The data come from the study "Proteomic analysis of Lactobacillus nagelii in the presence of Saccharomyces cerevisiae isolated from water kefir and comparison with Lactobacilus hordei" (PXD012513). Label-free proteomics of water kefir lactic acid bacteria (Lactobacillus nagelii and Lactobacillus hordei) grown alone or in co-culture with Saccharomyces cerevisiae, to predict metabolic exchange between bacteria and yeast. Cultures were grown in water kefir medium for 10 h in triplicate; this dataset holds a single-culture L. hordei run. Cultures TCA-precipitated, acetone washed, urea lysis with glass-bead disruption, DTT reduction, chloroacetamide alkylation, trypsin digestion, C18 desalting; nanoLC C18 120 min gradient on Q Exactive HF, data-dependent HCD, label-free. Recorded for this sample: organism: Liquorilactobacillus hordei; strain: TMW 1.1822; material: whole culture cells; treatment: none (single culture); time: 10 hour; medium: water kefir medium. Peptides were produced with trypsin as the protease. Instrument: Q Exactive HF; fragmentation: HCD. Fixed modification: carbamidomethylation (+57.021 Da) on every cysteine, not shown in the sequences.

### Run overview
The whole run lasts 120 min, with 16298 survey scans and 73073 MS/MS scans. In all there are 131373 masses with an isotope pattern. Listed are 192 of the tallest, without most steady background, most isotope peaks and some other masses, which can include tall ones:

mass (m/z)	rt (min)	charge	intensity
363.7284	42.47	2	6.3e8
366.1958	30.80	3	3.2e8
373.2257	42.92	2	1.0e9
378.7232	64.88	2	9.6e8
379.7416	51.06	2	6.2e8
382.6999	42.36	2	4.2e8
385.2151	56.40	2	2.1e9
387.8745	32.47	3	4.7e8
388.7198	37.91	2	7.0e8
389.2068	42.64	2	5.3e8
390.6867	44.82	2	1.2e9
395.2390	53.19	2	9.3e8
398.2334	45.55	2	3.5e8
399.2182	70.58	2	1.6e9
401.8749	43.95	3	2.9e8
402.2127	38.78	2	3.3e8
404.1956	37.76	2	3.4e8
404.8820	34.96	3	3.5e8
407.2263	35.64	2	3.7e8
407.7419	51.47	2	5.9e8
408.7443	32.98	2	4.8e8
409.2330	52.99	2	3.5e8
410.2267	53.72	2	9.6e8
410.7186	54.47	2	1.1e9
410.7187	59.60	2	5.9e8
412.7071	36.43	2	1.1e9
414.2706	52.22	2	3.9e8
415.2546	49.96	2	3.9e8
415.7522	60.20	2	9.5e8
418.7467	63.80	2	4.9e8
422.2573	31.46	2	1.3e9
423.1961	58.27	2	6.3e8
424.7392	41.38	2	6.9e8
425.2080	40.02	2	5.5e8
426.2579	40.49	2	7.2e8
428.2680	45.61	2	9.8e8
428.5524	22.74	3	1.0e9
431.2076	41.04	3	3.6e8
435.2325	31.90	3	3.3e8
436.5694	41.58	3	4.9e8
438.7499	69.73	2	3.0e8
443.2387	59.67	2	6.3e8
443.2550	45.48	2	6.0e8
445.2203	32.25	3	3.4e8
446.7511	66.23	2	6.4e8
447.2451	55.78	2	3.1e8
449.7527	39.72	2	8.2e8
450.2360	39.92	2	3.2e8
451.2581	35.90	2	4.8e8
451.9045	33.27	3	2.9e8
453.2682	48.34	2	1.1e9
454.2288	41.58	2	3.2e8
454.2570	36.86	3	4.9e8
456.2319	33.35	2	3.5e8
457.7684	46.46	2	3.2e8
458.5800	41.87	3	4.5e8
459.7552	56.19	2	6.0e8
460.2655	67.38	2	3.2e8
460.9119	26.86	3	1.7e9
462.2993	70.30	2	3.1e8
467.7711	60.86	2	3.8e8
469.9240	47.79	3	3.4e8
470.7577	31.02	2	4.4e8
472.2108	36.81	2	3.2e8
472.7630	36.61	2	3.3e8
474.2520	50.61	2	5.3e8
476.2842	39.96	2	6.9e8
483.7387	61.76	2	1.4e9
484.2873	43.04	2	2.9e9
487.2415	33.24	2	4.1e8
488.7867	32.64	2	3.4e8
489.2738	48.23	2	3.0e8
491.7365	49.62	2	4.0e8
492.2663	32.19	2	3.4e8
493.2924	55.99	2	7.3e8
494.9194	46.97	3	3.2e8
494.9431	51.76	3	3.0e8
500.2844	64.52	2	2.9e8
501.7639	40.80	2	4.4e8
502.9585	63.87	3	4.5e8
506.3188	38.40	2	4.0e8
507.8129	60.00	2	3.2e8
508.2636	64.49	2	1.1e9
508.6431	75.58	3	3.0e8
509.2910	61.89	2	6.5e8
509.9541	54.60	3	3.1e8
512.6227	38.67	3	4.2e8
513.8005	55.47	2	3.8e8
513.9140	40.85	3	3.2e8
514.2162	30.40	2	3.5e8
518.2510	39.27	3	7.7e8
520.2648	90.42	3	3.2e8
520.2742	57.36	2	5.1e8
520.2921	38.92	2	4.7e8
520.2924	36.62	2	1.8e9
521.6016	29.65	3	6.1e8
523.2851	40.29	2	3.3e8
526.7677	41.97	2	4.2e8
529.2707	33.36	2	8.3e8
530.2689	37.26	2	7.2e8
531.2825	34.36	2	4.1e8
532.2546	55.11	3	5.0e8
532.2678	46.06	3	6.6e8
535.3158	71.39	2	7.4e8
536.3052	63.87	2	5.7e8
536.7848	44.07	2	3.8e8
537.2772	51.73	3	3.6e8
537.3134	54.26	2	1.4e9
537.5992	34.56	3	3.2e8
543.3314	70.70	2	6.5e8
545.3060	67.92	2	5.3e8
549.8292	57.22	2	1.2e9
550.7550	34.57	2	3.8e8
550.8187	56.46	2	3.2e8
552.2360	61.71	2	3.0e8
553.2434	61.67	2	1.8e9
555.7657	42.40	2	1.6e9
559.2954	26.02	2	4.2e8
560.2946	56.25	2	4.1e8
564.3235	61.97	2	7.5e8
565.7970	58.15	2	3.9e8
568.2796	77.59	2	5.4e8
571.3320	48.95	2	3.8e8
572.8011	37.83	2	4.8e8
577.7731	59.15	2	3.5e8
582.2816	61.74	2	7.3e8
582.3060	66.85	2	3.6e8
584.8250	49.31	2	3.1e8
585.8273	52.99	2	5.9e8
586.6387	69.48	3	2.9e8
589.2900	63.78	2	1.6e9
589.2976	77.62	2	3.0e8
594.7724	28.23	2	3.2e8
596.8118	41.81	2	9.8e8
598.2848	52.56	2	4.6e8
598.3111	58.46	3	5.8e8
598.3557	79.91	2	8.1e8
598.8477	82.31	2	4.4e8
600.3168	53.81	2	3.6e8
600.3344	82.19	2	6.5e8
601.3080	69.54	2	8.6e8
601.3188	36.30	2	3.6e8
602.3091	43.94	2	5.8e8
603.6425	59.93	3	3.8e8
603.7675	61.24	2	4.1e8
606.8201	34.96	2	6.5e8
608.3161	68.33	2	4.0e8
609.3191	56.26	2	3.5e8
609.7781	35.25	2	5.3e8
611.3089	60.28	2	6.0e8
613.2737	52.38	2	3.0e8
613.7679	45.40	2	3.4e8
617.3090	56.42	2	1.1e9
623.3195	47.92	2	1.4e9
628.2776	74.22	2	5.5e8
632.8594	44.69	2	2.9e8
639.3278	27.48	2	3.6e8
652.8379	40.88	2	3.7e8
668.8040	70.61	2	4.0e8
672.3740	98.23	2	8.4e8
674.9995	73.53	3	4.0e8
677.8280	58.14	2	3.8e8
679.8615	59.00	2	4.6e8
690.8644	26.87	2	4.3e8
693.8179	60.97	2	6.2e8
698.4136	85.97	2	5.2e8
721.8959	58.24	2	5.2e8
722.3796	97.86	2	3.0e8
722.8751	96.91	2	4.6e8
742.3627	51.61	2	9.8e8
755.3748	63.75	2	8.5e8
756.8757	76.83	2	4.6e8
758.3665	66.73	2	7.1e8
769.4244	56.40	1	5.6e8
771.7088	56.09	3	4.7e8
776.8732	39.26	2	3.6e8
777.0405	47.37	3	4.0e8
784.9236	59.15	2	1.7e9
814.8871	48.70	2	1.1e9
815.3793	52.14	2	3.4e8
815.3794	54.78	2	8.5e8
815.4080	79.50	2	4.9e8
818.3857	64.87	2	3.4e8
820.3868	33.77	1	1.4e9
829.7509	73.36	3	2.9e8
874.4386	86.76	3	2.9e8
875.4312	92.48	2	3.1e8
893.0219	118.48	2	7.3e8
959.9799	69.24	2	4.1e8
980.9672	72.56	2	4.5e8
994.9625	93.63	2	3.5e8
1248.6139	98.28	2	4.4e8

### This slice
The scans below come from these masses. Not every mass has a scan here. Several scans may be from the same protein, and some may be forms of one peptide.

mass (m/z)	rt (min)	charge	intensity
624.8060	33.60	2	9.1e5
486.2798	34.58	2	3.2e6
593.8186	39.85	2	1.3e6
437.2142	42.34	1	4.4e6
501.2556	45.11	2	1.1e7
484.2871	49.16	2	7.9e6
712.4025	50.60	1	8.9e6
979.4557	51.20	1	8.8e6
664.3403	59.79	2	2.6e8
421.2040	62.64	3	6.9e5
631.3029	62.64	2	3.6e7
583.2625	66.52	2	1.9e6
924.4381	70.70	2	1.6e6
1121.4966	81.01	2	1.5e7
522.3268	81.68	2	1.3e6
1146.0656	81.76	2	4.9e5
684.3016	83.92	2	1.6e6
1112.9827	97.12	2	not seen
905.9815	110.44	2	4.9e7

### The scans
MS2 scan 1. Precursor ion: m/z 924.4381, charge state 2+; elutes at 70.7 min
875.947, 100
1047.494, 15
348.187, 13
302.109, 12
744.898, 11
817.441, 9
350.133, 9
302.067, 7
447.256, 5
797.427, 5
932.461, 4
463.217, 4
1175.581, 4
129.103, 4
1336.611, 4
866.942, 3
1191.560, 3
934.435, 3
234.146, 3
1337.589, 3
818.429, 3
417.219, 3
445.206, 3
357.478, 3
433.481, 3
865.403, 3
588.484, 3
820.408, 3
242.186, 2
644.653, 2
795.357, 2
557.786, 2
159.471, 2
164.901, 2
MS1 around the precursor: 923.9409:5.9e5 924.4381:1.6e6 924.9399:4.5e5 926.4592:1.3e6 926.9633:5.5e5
ID: no peptide assigned

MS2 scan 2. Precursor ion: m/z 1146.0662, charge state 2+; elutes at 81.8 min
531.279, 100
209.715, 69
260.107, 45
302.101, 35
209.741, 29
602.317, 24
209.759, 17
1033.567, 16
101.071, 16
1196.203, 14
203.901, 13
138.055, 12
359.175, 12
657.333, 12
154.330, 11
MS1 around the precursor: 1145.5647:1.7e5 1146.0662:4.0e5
ID: MQVNTDTSAAVNELTLAPGETK at M+1 (60%) or anything else (40%)
Marked peaks:
531.279, 100 <y5>
209.715, 69 <unknown>
260.107, 45 <b2>
302.101, 35 <unknown>
209.741, 29 <unknown>
602.317, 24 <y6>
209.759, 17 <unknown>
1033.567, 16 <unknown>
101.071, 16 <Imm-Q>
1196.203, 14 <unknown>
203.901, 13 <unknown>
138.055, 12 <unknown>
359.175, 12 <b3>
657.333, 12 <unknown>
154.330, 11 <unknown>

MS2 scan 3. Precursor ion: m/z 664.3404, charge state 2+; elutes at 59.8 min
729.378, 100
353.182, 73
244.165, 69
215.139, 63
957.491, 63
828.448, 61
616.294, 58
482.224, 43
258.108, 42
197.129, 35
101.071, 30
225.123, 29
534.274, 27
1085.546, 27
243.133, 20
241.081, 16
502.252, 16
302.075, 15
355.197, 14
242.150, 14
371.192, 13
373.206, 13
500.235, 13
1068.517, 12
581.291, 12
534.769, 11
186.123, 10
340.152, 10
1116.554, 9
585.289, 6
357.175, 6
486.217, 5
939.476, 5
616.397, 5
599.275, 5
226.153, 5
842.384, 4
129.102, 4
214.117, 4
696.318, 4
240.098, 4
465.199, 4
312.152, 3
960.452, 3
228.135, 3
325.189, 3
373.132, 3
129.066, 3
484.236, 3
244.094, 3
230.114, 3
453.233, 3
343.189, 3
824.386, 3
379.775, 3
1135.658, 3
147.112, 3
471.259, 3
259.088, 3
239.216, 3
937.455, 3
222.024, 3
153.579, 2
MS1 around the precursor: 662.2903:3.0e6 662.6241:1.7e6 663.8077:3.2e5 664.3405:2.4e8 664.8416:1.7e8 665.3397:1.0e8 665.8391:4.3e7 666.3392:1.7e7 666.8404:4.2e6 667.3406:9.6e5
ID: ELQEVLNEEPK (99%)
Marked peaks:
729.378, 100 <y6>
353.182, 73 <b3-H2O>
244.165, 69 <y2>
215.139, 63 <a2>
957.491, 63 <y8>
828.448, 61 <y7>
616.294, 58 <y5>
482.224, 43 <b4-H2O>
258.108, 42 <internal QE>
197.129, 35 <unknown>
101.071, 30 <Imm-Q>
225.123, 29 <b2-H2O>
534.274, 27 <y9-H2O(2+)>
1085.546, 27 <y9>
243.133, 20 <b2>
241.081, 16 <unknown>
502.252, 16 <y4>
302.075, 15 <unknown>
355.197, 14 <y3-H2O>
242.150, 14 <internal LQ>
371.192, 13 <b3>
373.206, 13 <y3>
500.235, 13 <b4>
1068.517, 12 <y9-NH3>
581.291, 12 <b5-H2O>
534.769, 11 <y9-NH3(2+)>
186.123, 10 <unknown>
340.152, 10 <unknown>
1116.554, 9 <unknown>
585.289, 6 <unknown>
357.175, 6 <internal QEV>
486.217, 5 <internal LNEE>
939.476, 5 <y8-H2O>
616.397, 5 <unknown>
599.275, 5 <y5-NH3>
226.153, 5 <y2-H2O>
842.384, 4 <unknown>
129.102, 4 <y1-H2O>
214.117, 4 <unknown>
696.318, 4 <unknown>
240.098, 4 <internal QE-H2O>
465.199, 4 <unknown>
312.152, 3 <unknown>
960.452, 3 <unknown>
228.135, 3 <internal LN>
325.189, 3 <unknown>
373.132, 3 <internal NEE>
129.066, 3 <unknown>
484.236, 3 <y4-H2O>
244.094, 3 <internal NE>
230.114, 3 <internal QE-CO>
453.233, 3 <unknown>
343.189, 3 <unknown>
824.386, 3 <unknown>
379.775, 3 <unknown>
1135.658, 3 <unknown>
147.112, 3 <y1>
471.259, 3 <unknown>
259.088, 3 <unknown>
239.216, 3 <unknown>
937.455, 3 <b8-H2O>
222.024, 3 <unknown>
153.579, 2 <unknown>

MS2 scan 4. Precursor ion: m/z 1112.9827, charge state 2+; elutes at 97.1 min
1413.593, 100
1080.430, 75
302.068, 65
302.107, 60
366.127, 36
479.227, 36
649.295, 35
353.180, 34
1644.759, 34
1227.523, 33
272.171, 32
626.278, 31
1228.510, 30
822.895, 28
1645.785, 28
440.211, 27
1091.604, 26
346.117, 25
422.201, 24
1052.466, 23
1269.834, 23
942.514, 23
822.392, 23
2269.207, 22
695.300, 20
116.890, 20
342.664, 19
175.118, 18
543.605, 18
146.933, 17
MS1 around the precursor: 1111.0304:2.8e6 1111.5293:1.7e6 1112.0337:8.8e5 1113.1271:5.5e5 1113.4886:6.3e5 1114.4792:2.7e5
ID: (pyro)-QLQSGESVWFGCDVGQSSDR (90%)
Marked peaks:
1413.593, 100 <y12>
1080.430, 75 <y10>
302.068, 65 <unknown>
302.107, 60 <unknown>
366.127, 36 <unknown>
479.227, 36 <b5-H2O>
649.295, 35 <y6>
353.180, 34 <b3>
1644.759, 34 <unknown>
1227.523, 33 <y11>
272.171, 32 <unknown>
626.278, 31 <b6>
1228.510, 30 <unknown>
822.895, 28 <unknown>
1645.785, 28 <unknown>
440.211, 27 <b4>
1091.604, 26 <unknown>
346.117, 25 <unknown>
422.201, 24 <b4-H2O>
1052.466, 23 <unknown>
1269.834, 23 <unknown>
942.514, 23 <unknown>
822.392, 23 <unknown>
2269.207, 22 <unknown>
695.300, 20 <b7-H2O>
116.890, 20 <unknown>
342.664, 19 <unknown>
175.118, 18 <y1>
543.605, 18 <unknown>
146.933, 17 <unknown>

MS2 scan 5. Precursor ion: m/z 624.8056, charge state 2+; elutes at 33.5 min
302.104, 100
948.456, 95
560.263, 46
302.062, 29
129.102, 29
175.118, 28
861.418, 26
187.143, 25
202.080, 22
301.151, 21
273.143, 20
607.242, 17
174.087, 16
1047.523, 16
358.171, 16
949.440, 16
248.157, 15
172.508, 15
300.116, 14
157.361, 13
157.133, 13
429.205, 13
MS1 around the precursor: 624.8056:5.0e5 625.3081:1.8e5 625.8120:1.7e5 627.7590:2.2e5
ID: NSVSGENIAETK (90%)
Marked peaks:
302.104, 100 <unknown>
948.456, 95 <y9>
560.263, 46 <unknown>
302.062, 29 <unknown>
129.102, 29 <y1-H2O>
175.118, 28 <unknown>
861.418, 26 <y8>
187.143, 25 <unknown>
202.080, 22 <b2>
301.151, 21 <b3>
273.143, 20 <unknown>
607.242, 17 <unknown>
174.087, 16 <a2>
1047.523, 16 <y10>
358.171, 16 <unknown>
949.440, 16 <unknown>
248.157, 15 <y2>
172.508, 15 <unknown>
300.116, 14 <unknown>
157.361, 13 <unknown>
157.133, 13 <unknown>
429.205, 13 <unknown>

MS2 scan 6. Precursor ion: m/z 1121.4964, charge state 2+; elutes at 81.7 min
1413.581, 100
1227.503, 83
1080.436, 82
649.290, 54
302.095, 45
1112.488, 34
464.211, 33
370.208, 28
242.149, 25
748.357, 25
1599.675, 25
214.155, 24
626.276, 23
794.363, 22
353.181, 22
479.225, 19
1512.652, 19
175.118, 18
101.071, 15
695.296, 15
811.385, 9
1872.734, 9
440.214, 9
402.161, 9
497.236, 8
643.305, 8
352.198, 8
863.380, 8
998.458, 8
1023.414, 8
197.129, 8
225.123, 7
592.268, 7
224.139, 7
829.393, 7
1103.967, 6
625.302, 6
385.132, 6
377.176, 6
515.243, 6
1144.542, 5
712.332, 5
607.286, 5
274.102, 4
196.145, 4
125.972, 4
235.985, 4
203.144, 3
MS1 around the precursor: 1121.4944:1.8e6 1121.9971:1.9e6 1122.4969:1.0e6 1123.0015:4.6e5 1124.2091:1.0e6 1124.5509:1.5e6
Relative to scan 4, the neutral mass is about 17.03 Da heavier. The peaks in common include scan 4's y1, y6, y10, y11 and y12. Moved by the same mass: that scan's b3 to 370.21, b6 to 643.31.
ID: QLQSGESVWFGCDVGQSSDR (99%)
Marked peaks:
1413.581, 100 <y12>
1227.503, 83 <y11>
1080.436, 82 <y10>
649.290, 54 <y6>
302.095, 45 <unknown>
1112.488, 34 <parent-H2O(2+)>
464.211, 33 <y4>
370.208, 28 <b3>
242.149, 25 <b2>
748.357, 25 <y7>
1599.675, 25 <y14>
214.155, 24 <a2>
626.276, 23 <b6-NH3>
794.363, 22 <unknown>
353.181, 22 <b3-NH3>
479.225, 19 <unknown>
1512.652, 19 <y13>
175.118, 18 <y1>
101.071, 15 <a1>
695.296, 15 <unknown>
811.385, 9 <b8-H2O>
1872.734, 9 <unknown>
440.214, 9 <b4-NH3>
402.161, 9 <internal QSGE>
497.236, 8 <b5-NH3>
643.305, 8 <b6>
352.198, 8 <b3-H2O>
863.380, 8 <y8>
998.458, 8 <b9-NH3>
1023.414, 8 <y9>
197.129, 8 <unknown>
225.123, 7 <b2-NH3>
592.268, 7 <y5>
224.139, 7 <b2-H2O>
829.393, 7 <unknown>
1103.967, 6 <unknown>
625.302, 6 <unknown>
385.132, 6 <unknown>
377.176, 6 <y3>
515.243, 6 <unknown>
1144.542, 5 <b10-H2O>
712.332, 5 <unknown>
607.286, 5 <unknown>
274.102, 4 <internal SGE>
196.145, 4 <unknown>
125.972, 4 <unknown>
235.985, 4 <unknown>
203.144, 3 <unknown>

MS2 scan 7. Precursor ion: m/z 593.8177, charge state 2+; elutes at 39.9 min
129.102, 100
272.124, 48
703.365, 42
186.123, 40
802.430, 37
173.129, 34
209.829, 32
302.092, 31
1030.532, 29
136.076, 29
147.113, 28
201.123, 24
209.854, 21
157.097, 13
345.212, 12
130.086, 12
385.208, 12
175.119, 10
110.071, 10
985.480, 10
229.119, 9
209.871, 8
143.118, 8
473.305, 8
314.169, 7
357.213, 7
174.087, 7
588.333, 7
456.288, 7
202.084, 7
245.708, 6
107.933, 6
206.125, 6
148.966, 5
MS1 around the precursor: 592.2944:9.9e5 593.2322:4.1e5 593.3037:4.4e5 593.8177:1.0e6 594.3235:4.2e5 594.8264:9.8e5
ID: GVDLVDDKPTK (99%)
Marked peaks:
129.102, 100 <a2>
272.124, 48 <b3>
703.365, 42 <y6>
186.123, 40 <unknown>
802.430, 37 <y7>
173.129, 34 <unknown>
209.829, 32 <unknown>
302.092, 31 <unknown>
1030.532, 29 <y9>
136.076, 29 <unknown>
147.113, 28 <y1>
201.123, 24 <internal DL-CO>
209.854, 21 <unknown>
157.097, 13 <b2>
345.212, 12 <y3>
130.086, 12 <y1-NH3>
385.208, 12 <b4>
175.119, 10 <unknown>
110.071, 10 <unknown>
985.480, 10 <unknown>
229.119, 9 <internal DL>
209.871, 8 <unknown>
143.118, 8 <unknown>
473.305, 8 <y4>
314.169, 7 <unknown>
357.213, 7 <a4>
174.087, 7 <unknown>
588.333, 7 <y5>
456.288, 7 <unknown>
202.084, 7 <unknown>
245.708, 6 <unknown>
107.933, 6 <unknown>
206.125, 6 <unknown>
148.966, 5 <unknown>

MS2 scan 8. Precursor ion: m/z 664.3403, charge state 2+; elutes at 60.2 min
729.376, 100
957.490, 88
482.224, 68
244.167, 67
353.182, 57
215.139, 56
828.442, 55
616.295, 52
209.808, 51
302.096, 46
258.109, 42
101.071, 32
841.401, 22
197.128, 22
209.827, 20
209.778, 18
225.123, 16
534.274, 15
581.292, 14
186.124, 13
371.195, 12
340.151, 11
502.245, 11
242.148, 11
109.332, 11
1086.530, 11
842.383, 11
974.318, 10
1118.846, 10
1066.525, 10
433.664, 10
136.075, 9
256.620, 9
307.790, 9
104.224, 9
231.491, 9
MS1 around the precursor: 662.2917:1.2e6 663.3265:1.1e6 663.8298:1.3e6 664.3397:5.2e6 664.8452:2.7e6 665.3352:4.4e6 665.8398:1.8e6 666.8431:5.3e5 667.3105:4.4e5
The same precursor as scan 3 and at about the same time. Shared peaks include that scan's b3, y2, y4, y5, y6, y7 and y8.
ID: ELQEVLNEEPK (99%)
Marked peaks:
729.376, 100 <y6>
957.490, 88 <y8>
482.224, 68 <b4-H2O>
244.167, 67 <y2>
353.182, 57 <b3-H2O>
215.139, 56 <a2>
828.442, 55 <y7>
616.295, 52 <y5>
209.808, 51 <unknown>
302.096, 46 <unknown>
258.109, 42 <internal QE>
101.071, 32 <Imm-Q>
841.401, 22 <unknown>
197.128, 22 <unknown>
209.827, 20 <unknown>
209.778, 18 <unknown>
225.123, 16 <b2-H2O>
534.274, 15 <y9-H2O(2+)>
581.292, 14 <b5-H2O>
186.124, 13 <unknown>
371.195, 12 <b3>
340.151, 11 <unknown>
502.245, 11 <y4>
242.148, 11 <internal LQ>
109.332, 11 <unknown>
1086.530, 11 <unknown>
842.383, 11 <unknown>
974.318, 10 <unknown>
1118.846, 10 <unknown>
1066.525, 10 <b9-H2O>
433.664, 10 <unknown>
136.075, 9 <unknown>
256.620, 9 <unknown>
307.790, 9 <unknown>
104.224, 9 <unknown>
231.491, 9 <unknown>

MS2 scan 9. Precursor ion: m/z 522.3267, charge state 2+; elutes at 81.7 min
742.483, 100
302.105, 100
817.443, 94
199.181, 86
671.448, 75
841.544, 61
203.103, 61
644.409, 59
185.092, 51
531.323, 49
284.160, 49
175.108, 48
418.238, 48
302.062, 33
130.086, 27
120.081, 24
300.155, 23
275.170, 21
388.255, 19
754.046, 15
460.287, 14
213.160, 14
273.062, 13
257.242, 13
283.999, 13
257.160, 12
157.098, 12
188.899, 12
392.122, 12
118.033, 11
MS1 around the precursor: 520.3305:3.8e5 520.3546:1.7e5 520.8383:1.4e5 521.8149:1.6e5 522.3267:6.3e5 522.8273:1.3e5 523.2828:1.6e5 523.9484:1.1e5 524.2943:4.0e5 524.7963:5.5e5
ID: TTVAGLLLQK (99%)
Marked peaks:
742.483, 100 <y7>
302.105, 100 <unknown>
817.443, 94 <unknown>
199.181, 86 <unknown>
671.448, 75 <y6>
841.544, 61 <y8>
203.103, 61 <b2>
644.409, 59 <unknown>
185.092, 51 <b2-H2O>
531.323, 49 <unknown>
284.160, 49 <b3-H2O>
175.108, 48 <a2>
418.238, 48 <unknown>
302.062, 33 <unknown>
130.086, 27 <y1-NH3>
120.081, 24 <unknown>
300.155, 23 <unknown>
275.170, 21 <y2>
388.255, 19 <y3>
754.046, 15 <unknown>
460.287, 14 <unknown>
213.160, 14 <unknown>
273.062, 13 <unknown>
257.242, 13 <unknown>
283.999, 13 <unknown>
257.160, 12 <y2-H2O>
157.098, 12 <unknown>
188.899, 12 <unknown>
392.122, 12 <unknown>
118.033, 11 <unknown>
Probable co-eluting peptide: ADIVLLGVSR, charge 2, m/z 521.82; its peaks: 300.16 b3; 418.24 y4; 531.32 y5; 644.41 y6

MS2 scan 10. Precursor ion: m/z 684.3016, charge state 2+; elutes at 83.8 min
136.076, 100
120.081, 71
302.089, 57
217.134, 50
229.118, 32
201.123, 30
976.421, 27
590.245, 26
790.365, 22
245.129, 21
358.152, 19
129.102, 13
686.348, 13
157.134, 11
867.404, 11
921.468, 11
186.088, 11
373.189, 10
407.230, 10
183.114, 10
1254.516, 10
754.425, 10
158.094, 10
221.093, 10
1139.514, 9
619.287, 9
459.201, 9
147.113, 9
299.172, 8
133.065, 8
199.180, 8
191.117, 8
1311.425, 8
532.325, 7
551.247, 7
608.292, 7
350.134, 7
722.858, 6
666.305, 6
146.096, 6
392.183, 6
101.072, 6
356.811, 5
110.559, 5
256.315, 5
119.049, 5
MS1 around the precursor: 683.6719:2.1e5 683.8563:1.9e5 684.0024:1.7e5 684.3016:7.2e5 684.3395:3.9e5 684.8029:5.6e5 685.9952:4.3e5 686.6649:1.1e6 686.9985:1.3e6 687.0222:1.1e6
ID: LDYGESLMTHAM (99%)
Marked peaks:
136.076, 100 <Imm-Y>
120.081, 71 <unknown>
302.089, 57 <unknown>
217.134, 50 <unknown>
229.118, 32 <b2>
201.123, 30 <a2>
976.421, 27 <y9>
590.245, 26 <y5>
790.365, 22 <y7>
245.129, 21 <unknown>
358.152, 19 <y3>
129.102, 13 <unknown>
686.348, 13 <unknown>
157.134, 11 <unknown>
867.404, 11 <unknown>
921.468, 11 <unknown>
186.088, 11 <unknown>
373.189, 10 <unknown>
407.230, 10 <unknown>
183.114, 10 <unknown>
1254.516, 10 <y11>
754.425, 10 <unknown>
158.094, 10 <unknown>
221.093, 10 <y2>
1139.514, 9 <unknown>
619.287, 9 <unknown>
459.201, 9 <y4>
147.113, 9 <unknown>
299.172, 8 <unknown>
133.065, 8 <unknown>
199.180, 8 <unknown>
191.117, 8 <unknown>
1311.425, 8 <unknown>
532.325, 7 <unknown>
551.247, 7 <unknown>
608.292, 7 <unknown>
350.134, 7 <internal YGE>
722.858, 6 <unknown>
666.305, 6 <unknown>
146.096, 6 <unknown>
392.183, 6 <b3>
101.072, 6 <unknown>
356.811, 5 <unknown>
110.559, 5 <unknown>
256.315, 5 <unknown>
119.049, 5 <unknown>

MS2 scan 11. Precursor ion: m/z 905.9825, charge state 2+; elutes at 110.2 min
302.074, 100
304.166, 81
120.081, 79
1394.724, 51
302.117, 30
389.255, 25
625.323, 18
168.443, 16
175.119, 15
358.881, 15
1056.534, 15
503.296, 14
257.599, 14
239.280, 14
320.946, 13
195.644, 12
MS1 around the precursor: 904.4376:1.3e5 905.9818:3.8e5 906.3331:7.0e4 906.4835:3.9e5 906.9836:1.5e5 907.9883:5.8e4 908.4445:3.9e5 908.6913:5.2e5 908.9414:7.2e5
ID: no confident match

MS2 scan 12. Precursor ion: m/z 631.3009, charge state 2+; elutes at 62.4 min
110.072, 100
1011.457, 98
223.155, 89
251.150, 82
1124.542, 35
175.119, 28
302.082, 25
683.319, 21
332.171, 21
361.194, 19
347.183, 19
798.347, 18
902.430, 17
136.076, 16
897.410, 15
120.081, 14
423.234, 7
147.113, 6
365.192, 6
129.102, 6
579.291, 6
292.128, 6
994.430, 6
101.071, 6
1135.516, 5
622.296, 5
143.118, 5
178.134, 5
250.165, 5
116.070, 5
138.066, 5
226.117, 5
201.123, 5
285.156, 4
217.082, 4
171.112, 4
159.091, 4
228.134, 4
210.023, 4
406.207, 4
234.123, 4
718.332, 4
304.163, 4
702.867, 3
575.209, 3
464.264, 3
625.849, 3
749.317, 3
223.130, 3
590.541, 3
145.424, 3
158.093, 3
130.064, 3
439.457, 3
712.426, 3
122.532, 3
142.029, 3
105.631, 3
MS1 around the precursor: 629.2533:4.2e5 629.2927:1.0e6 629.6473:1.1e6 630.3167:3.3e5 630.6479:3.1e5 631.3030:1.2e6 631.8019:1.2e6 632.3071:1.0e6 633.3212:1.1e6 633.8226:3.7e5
ID: HLNVDMETFR (99%)
Marked peaks:
110.072, 100 <Imm-H>
1011.457, 98 <y8>
223.155, 89 <a2>
251.150, 82 <b2>
1124.542, 35 <y9>
175.119, 28 <y1>
302.082, 25 <unknown>
683.319, 21 <y5>
332.171, 21 <unknown>
361.194, 19 <unknown>
347.183, 19 <b3-H2O>
798.347, 18 <y6>
902.430, 17 <unknown>
136.076, 16 <unknown>
897.410, 15 <y7>
120.081, 14 <Imm-F>
423.234, 7 <y3>
147.113, 6 <unknown>
365.192, 6 <b3>
129.102, 6 <unknown>
579.291, 6 <b5>
292.128, 6 <unknown>
994.430, 6 <y8-NH3>
101.071, 6 <unknown>
1135.516, 5 <unknown>
622.296, 5 <parent-H2O(2+)>
143.118, 5 <unknown>
178.134, 5 <unknown>
250.165, 5 <unknown>
116.070, 5 <unknown>
138.066, 5 <unknown>
226.117, 5 <unknown>
201.123, 5 <unknown>
285.156, 4 <unknown>
217.082, 4 <unknown>
171.112, 4 <unknown>
159.091, 4 <unknown>
228.134, 4 <internal LN>
210.023, 4 <unknown>
406.207, 4 <y3-NH3>
234.123, 4 <unknown>
718.332, 4 <unknown>
304.163, 4 <unknown>
702.867, 3 <unknown>
575.209, 3 <unknown>
464.264, 3 <b4>
625.849, 3 <unknown>
749.317, 3 <unknown>
223.130, 3 <unknown>
590.541, 3 <unknown>
145.424, 3 <unknown>
158.093, 3 <y1-NH3>
130.064, 3 <unknown>
439.457, 3 <unknown>
712.426, 3 <unknown>
122.532, 3 <unknown>
142.029, 3 <unknown>
105.631, 3 <unknown>

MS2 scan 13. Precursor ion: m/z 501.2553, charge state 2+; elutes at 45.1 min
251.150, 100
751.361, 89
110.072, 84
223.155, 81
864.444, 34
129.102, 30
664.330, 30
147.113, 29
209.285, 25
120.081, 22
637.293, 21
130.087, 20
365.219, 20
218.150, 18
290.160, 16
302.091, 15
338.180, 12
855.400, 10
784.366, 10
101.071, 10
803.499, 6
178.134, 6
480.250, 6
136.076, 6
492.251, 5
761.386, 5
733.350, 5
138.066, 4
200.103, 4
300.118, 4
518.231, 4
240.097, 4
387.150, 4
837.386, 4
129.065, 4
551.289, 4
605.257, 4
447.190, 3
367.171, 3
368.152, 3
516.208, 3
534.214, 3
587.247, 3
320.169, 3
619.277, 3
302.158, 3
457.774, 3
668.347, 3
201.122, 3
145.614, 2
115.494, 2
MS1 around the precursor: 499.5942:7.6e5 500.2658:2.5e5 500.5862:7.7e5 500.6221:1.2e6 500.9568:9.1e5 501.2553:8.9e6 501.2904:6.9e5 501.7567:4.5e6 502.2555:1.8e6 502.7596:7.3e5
ID: HLNFDDLK (90%)
Marked peaks:
251.150, 100 <b2>
751.361, 89 <y6>
110.072, 84 <Imm-H>
223.155, 81 <a2>
864.444, 34 <y7>
129.102, 30 <y1-H2O>
664.330, 30 <unknown>
147.113, 29 <y1>
209.285, 25 <unknown>
120.081, 22 <Imm-F>
637.293, 21 <unknown>
130.087, 20 <y1-NH3>
365.219, 20 <unknown>
218.150, 18 <unknown>
290.160, 16 <unknown>
302.091, 15 <unknown>
338.180, 12 <unknown>
855.400, 10 <b7>
784.366, 10 <unknown>
101.071, 10 <unknown>
803.499, 6 <unknown>
178.134, 6 <unknown>
480.250, 6 <unknown>
136.076, 6 <unknown>
492.251, 5 <parent-H2O(2+)>
761.386, 5 <unknown>
733.350, 5 <y6-H2O>
138.066, 4 <unknown>
200.103, 4 <unknown>
300.118, 4 <unknown>
518.231, 4 <unknown>
240.097, 4 <unknown>
387.150, 4 <unknown>
837.386, 4 <b7-H2O>
129.065, 4 <unknown>
551.289, 4 <unknown>
605.257, 4 <unknown>
447.190, 3 <unknown>
367.171, 3 <unknown>
368.152, 3 <unknown>
516.208, 3 <unknown>
534.214, 3 <unknown>
587.247, 3 <unknown>
320.169, 3 <unknown>
619.277, 3 <unknown>
302.158, 3 <unknown>
457.774, 3 <unknown>
668.347, 3 <unknown>
201.122, 3 <unknown>
145.614, 2 <unknown>
115.494, 2 <unknown>

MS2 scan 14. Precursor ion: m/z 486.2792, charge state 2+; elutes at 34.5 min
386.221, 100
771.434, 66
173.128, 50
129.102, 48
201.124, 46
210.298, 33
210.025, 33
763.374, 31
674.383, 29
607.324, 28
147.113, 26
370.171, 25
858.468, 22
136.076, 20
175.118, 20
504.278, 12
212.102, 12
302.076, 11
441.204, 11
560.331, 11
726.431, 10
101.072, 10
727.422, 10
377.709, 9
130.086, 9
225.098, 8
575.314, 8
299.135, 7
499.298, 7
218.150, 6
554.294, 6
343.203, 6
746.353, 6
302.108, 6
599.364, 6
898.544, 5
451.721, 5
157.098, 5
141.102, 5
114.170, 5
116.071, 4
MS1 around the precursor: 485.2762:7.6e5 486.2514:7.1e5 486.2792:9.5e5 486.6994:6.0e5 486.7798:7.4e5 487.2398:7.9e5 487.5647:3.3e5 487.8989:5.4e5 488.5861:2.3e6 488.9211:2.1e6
ID: ISPNTQIAK (99%)
Marked peaks:
386.221, 100 <y7(2+)>
771.434, 66 <y7>
173.128, 50 <a2>
129.102, 48 <y1-H2O>
201.124, 46 <b2>
210.298, 33 <unknown>
210.025, 33 <unknown>
763.374, 31 <unknown>
674.383, 29 <y6>
607.324, 28 <unknown>
147.113, 26 <y1>
370.171, 25 <unknown>
858.468, 22 <y8>
136.076, 20 <unknown>
175.118, 20 <unknown>
504.278, 12 <unknown>
212.102, 12 <internal PN>
302.076, 11 <unknown>
441.204, 11 <unknown>
560.331, 11 <unknown>
726.431, 10 <unknown>
101.072, 10 <Imm-Q>
727.422, 10 <unknown>
377.709, 9 <y7-NH3(2+)>
130.086, 9 <y1-NH3>
225.098, 8 <unknown>
575.314, 8 <unknown>
299.135, 7 <internal SPN>
499.298, 7 <unknown>
218.150, 6 <y2>
554.294, 6 <internal PNTQI>
343.203, 6 <unknown>
746.353, 6 <unknown>
302.108, 6 <unknown>
599.364, 6 <unknown>
898.544, 5 <unknown>
451.721, 5 <unknown>
157.098, 5 <unknown>
141.102, 5 <unknown>
114.170, 5 <unknown>
116.071, 4 <unknown>

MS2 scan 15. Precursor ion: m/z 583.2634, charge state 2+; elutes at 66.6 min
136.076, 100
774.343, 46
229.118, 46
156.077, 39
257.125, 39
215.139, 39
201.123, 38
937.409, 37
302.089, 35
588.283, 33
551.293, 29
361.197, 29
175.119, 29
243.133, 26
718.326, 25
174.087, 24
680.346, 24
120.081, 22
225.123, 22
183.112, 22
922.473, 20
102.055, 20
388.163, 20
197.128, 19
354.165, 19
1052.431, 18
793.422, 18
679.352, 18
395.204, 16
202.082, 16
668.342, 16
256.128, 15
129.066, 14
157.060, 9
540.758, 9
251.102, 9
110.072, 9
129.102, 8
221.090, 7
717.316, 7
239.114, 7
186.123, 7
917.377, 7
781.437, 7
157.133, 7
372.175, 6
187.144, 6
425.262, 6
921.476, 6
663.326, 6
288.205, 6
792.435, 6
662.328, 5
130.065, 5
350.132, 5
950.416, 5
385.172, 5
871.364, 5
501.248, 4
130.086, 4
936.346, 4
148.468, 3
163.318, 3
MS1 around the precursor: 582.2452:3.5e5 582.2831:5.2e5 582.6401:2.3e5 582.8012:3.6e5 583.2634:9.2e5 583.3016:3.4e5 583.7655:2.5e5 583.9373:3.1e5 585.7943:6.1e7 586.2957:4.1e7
Relative to scan 10, this peptide measures about 202.08 Da lighter. The peaks in common include scan 10's b2. Shifted by that mass: that scan's y3 to 156.08 (y1 here), y4 to 257.13 (y2 here), y5 to 388.16 (y3 here), y7 to 588.28 (y5 here), y9 to 774.34 (y7 here).
ID: LDYGESLMTH (99%)
Marked peaks:
136.076, 100 <Imm-Y>
774.343, 46 <y7>
229.118, 46 <b2>
156.077, 39 <y1>
257.125, 39 <y2>
215.139, 39 <unknown>
201.123, 38 <a2>
937.409, 37 <y8>
302.089, 35 <unknown>
588.283, 33 <y5>
551.293, 29 <unknown>
361.197, 29 <unknown>
175.119, 29 <unknown>
243.133, 26 <unknown>
718.326, 25 <unknown>
174.087, 24 <unknown>
680.346, 24 <unknown>
120.081, 22 <unknown>
225.123, 22 <unknown>
183.112, 22 <unknown>
922.473, 20 <unknown>
102.055, 20 <Imm-E>
388.163, 20 <y3>
197.128, 19 <unknown>
354.165, 19 <unknown>
1052.431, 18 <y9>
793.422, 18 <unknown>
679.352, 18 <unknown>
395.204, 16 <unknown>
202.082, 16 <unknown>
668.342, 16 <unknown>
256.128, 15 <unknown>
129.066, 14 <unknown>
157.060, 9 <unknown>
540.758, 9 <unknown>
251.102, 9 <unknown>
110.072, 9 <Imm-H>
129.102, 8 <unknown>
221.090, 7 <unknown>
717.316, 7 <y6>
239.114, 7 <y2-H2O>
186.123, 7 <unknown>
917.377, 7 <unknown>
781.437, 7 <unknown>
157.133, 7 <unknown>
372.175, 6 <unknown>
187.144, 6 <unknown>
425.262, 6 <unknown>
921.476, 6 <unknown>
663.326, 6 <unknown>
288.205, 6 <unknown>
792.435, 6 <unknown>
662.328, 5 <unknown>
130.065, 5 <unknown>
350.132, 5 <internal YGE>
950.416, 5 <unknown>
385.172, 5 <unknown>
871.364, 5 <unknown>
501.248, 4 <y4>
130.086, 4 <unknown>
936.346, 4 <unknown>
148.468, 3 <unknown>
163.318, 3 <unknown>

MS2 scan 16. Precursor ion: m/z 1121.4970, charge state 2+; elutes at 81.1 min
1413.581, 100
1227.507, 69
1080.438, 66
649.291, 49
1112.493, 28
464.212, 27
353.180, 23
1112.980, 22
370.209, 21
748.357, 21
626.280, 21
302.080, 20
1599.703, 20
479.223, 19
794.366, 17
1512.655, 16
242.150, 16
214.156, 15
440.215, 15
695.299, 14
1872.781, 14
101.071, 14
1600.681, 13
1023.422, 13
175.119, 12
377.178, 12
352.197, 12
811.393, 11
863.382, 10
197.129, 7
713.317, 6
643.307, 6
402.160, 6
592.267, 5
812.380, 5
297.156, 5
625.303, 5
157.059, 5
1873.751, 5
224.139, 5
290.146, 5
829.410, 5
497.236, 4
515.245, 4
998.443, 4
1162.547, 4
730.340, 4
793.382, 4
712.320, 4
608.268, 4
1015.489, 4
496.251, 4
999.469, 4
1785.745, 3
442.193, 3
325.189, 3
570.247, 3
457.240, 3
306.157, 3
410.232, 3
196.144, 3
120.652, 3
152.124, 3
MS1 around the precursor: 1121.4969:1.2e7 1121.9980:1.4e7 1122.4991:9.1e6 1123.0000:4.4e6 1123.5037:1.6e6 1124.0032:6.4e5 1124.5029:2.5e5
Same precursor as scan 6. Recurring here: that scan's y7, y8, y9, y10, y11, y12, y13 and y14.
ID: QLQSGESVWFGCDVGQSSDR (99%)
Marked peaks:
1413.581, 100 <y12>
1227.507, 69 <y11>
1080.438, 66 <y10>
649.291, 49 <y6>
1112.493, 28 <parent-H2O(2+)>
464.212, 27 <y4>
353.180, 23 <b3-NH3>
1112.980, 22 <parent-NH3(2+)>
370.209, 21 <b3>
748.357, 21 <y7>
626.280, 21 <b6-NH3>
302.080, 20 <unknown>
1599.703, 20 <y14>
479.223, 19 <unknown>
794.366, 17 <unknown>
1512.655, 16 <y13>
242.150, 16 <b2>
214.156, 15 <a2>
440.215, 15 <b4-NH3>
695.299, 14 <unknown>
1872.781, 14 <y17>
101.071, 14 <a1>
1600.681, 13 <unknown>
1023.422, 13 <y9>
175.119, 12 <y1>
377.178, 12 <y3>
352.197, 12 <b3-H2O>
811.393, 11 <b8-H2O>
863.382, 10 <y8>
197.129, 7 <unknown>
713.317, 6 <b7-NH3>
643.307, 6 <b6>
402.160, 6 <internal QSGE>
592.267, 5 <y5>
812.380, 5 <b8-NH3>
297.156, 5 <unknown>
625.303, 5 <b6-H2O>
157.059, 5 <unknown>
1873.751, 5 <unknown>
224.139, 5 <b2-H2O>
290.146, 5 <y2>
829.410, 5 <b8>
497.236, 4 <b5-NH3>
515.245, 4 <unknown>
998.443, 4 <unknown>
1162.547, 4 <b10>
730.340, 4 <b7>
793.382, 4 <unknown>
712.320, 4 <b7-H2O>
608.268, 4 <unknown>
1015.489, 4 <b9>
496.251, 4 <b5-H2O>
999.469, 4 <unknown>
1785.745, 3 <y16>
442.193, 3 <unknown>
325.189, 3 <unknown>
570.247, 3 <unknown>
457.240, 3 <b4>
306.157, 3 <unknown>
410.232, 3 <unknown>
196.144, 3 <unknown>
120.652, 3 <unknown>
152.124, 3 <unknown>

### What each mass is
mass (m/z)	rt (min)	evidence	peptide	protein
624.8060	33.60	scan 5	NSVSGENIAETK	Uncharacterized protein (A0A3Q8CSL8)
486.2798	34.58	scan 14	ISPNTQIAK	Uncharacterized protein (A0A3Q8CSL8)
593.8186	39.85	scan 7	GVDLVDDKPTK	Aminopeptidase (A0A3S6QNL7)
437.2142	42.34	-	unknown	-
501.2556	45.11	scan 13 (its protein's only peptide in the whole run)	HLNFDDLK	PUS4 (rests on one peptide)
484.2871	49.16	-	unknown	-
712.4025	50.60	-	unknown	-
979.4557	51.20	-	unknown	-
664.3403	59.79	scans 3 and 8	ELQEVLNEEPK	Aminopeptidase (A0A3S6QNL7)
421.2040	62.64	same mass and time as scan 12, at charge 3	HLNVDMETFR	Aminopeptidase (A0A3S6QNL7)
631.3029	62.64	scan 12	HLNVDMETFR	Aminopeptidase (A0A3S6QNL7)
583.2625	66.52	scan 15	LDYGESLMTH	Aminopeptidase (A0A3S6QNL7)
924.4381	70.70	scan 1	unknown	-
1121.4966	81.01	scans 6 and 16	QLQSGESVWFGCDVGQSSDR	Aminopeptidase (A0A3S6QNL7)
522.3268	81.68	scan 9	TTVAGLLLQK	Uncharacterized protein (A0A3Q8CSL8)
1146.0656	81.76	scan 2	MQVNTDTSAAVNELTLAPGETK at M+1 (uncertain)	Uncharacterized protein (A0A3Q8CSL8), if the peptide is right
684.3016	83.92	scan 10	LDYGESLMTHAM	Aminopeptidase (A0A3S6QNL7)
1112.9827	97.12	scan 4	(pyro)-QLQSGESVWFGCDVGQSSDR	Aminopeptidase (A0A3S6QNL7)
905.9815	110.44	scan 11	unknown	-

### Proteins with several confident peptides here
- Scans 3, 4, 6, 7, 8, 10, 12, 15 and 16: 6 peptides of Aminopeptidase (BSQ49_02740, A0A3S6QNL7, Liquorilactobacillus hordei). These scans cover residues 294-303, 309-328, 356-367, 371-381 and 422-432 of its 444 residues.
- Scans 5, 9 and 14: 3 peptides of Uncharacterized protein (BSQ49_04470, A0A3Q8CSL8, Liquorilactobacillus hordei). These scans cover residues 89-98, 271-279 and 675-686 of its 761 residues. Scan 2 may belong here too.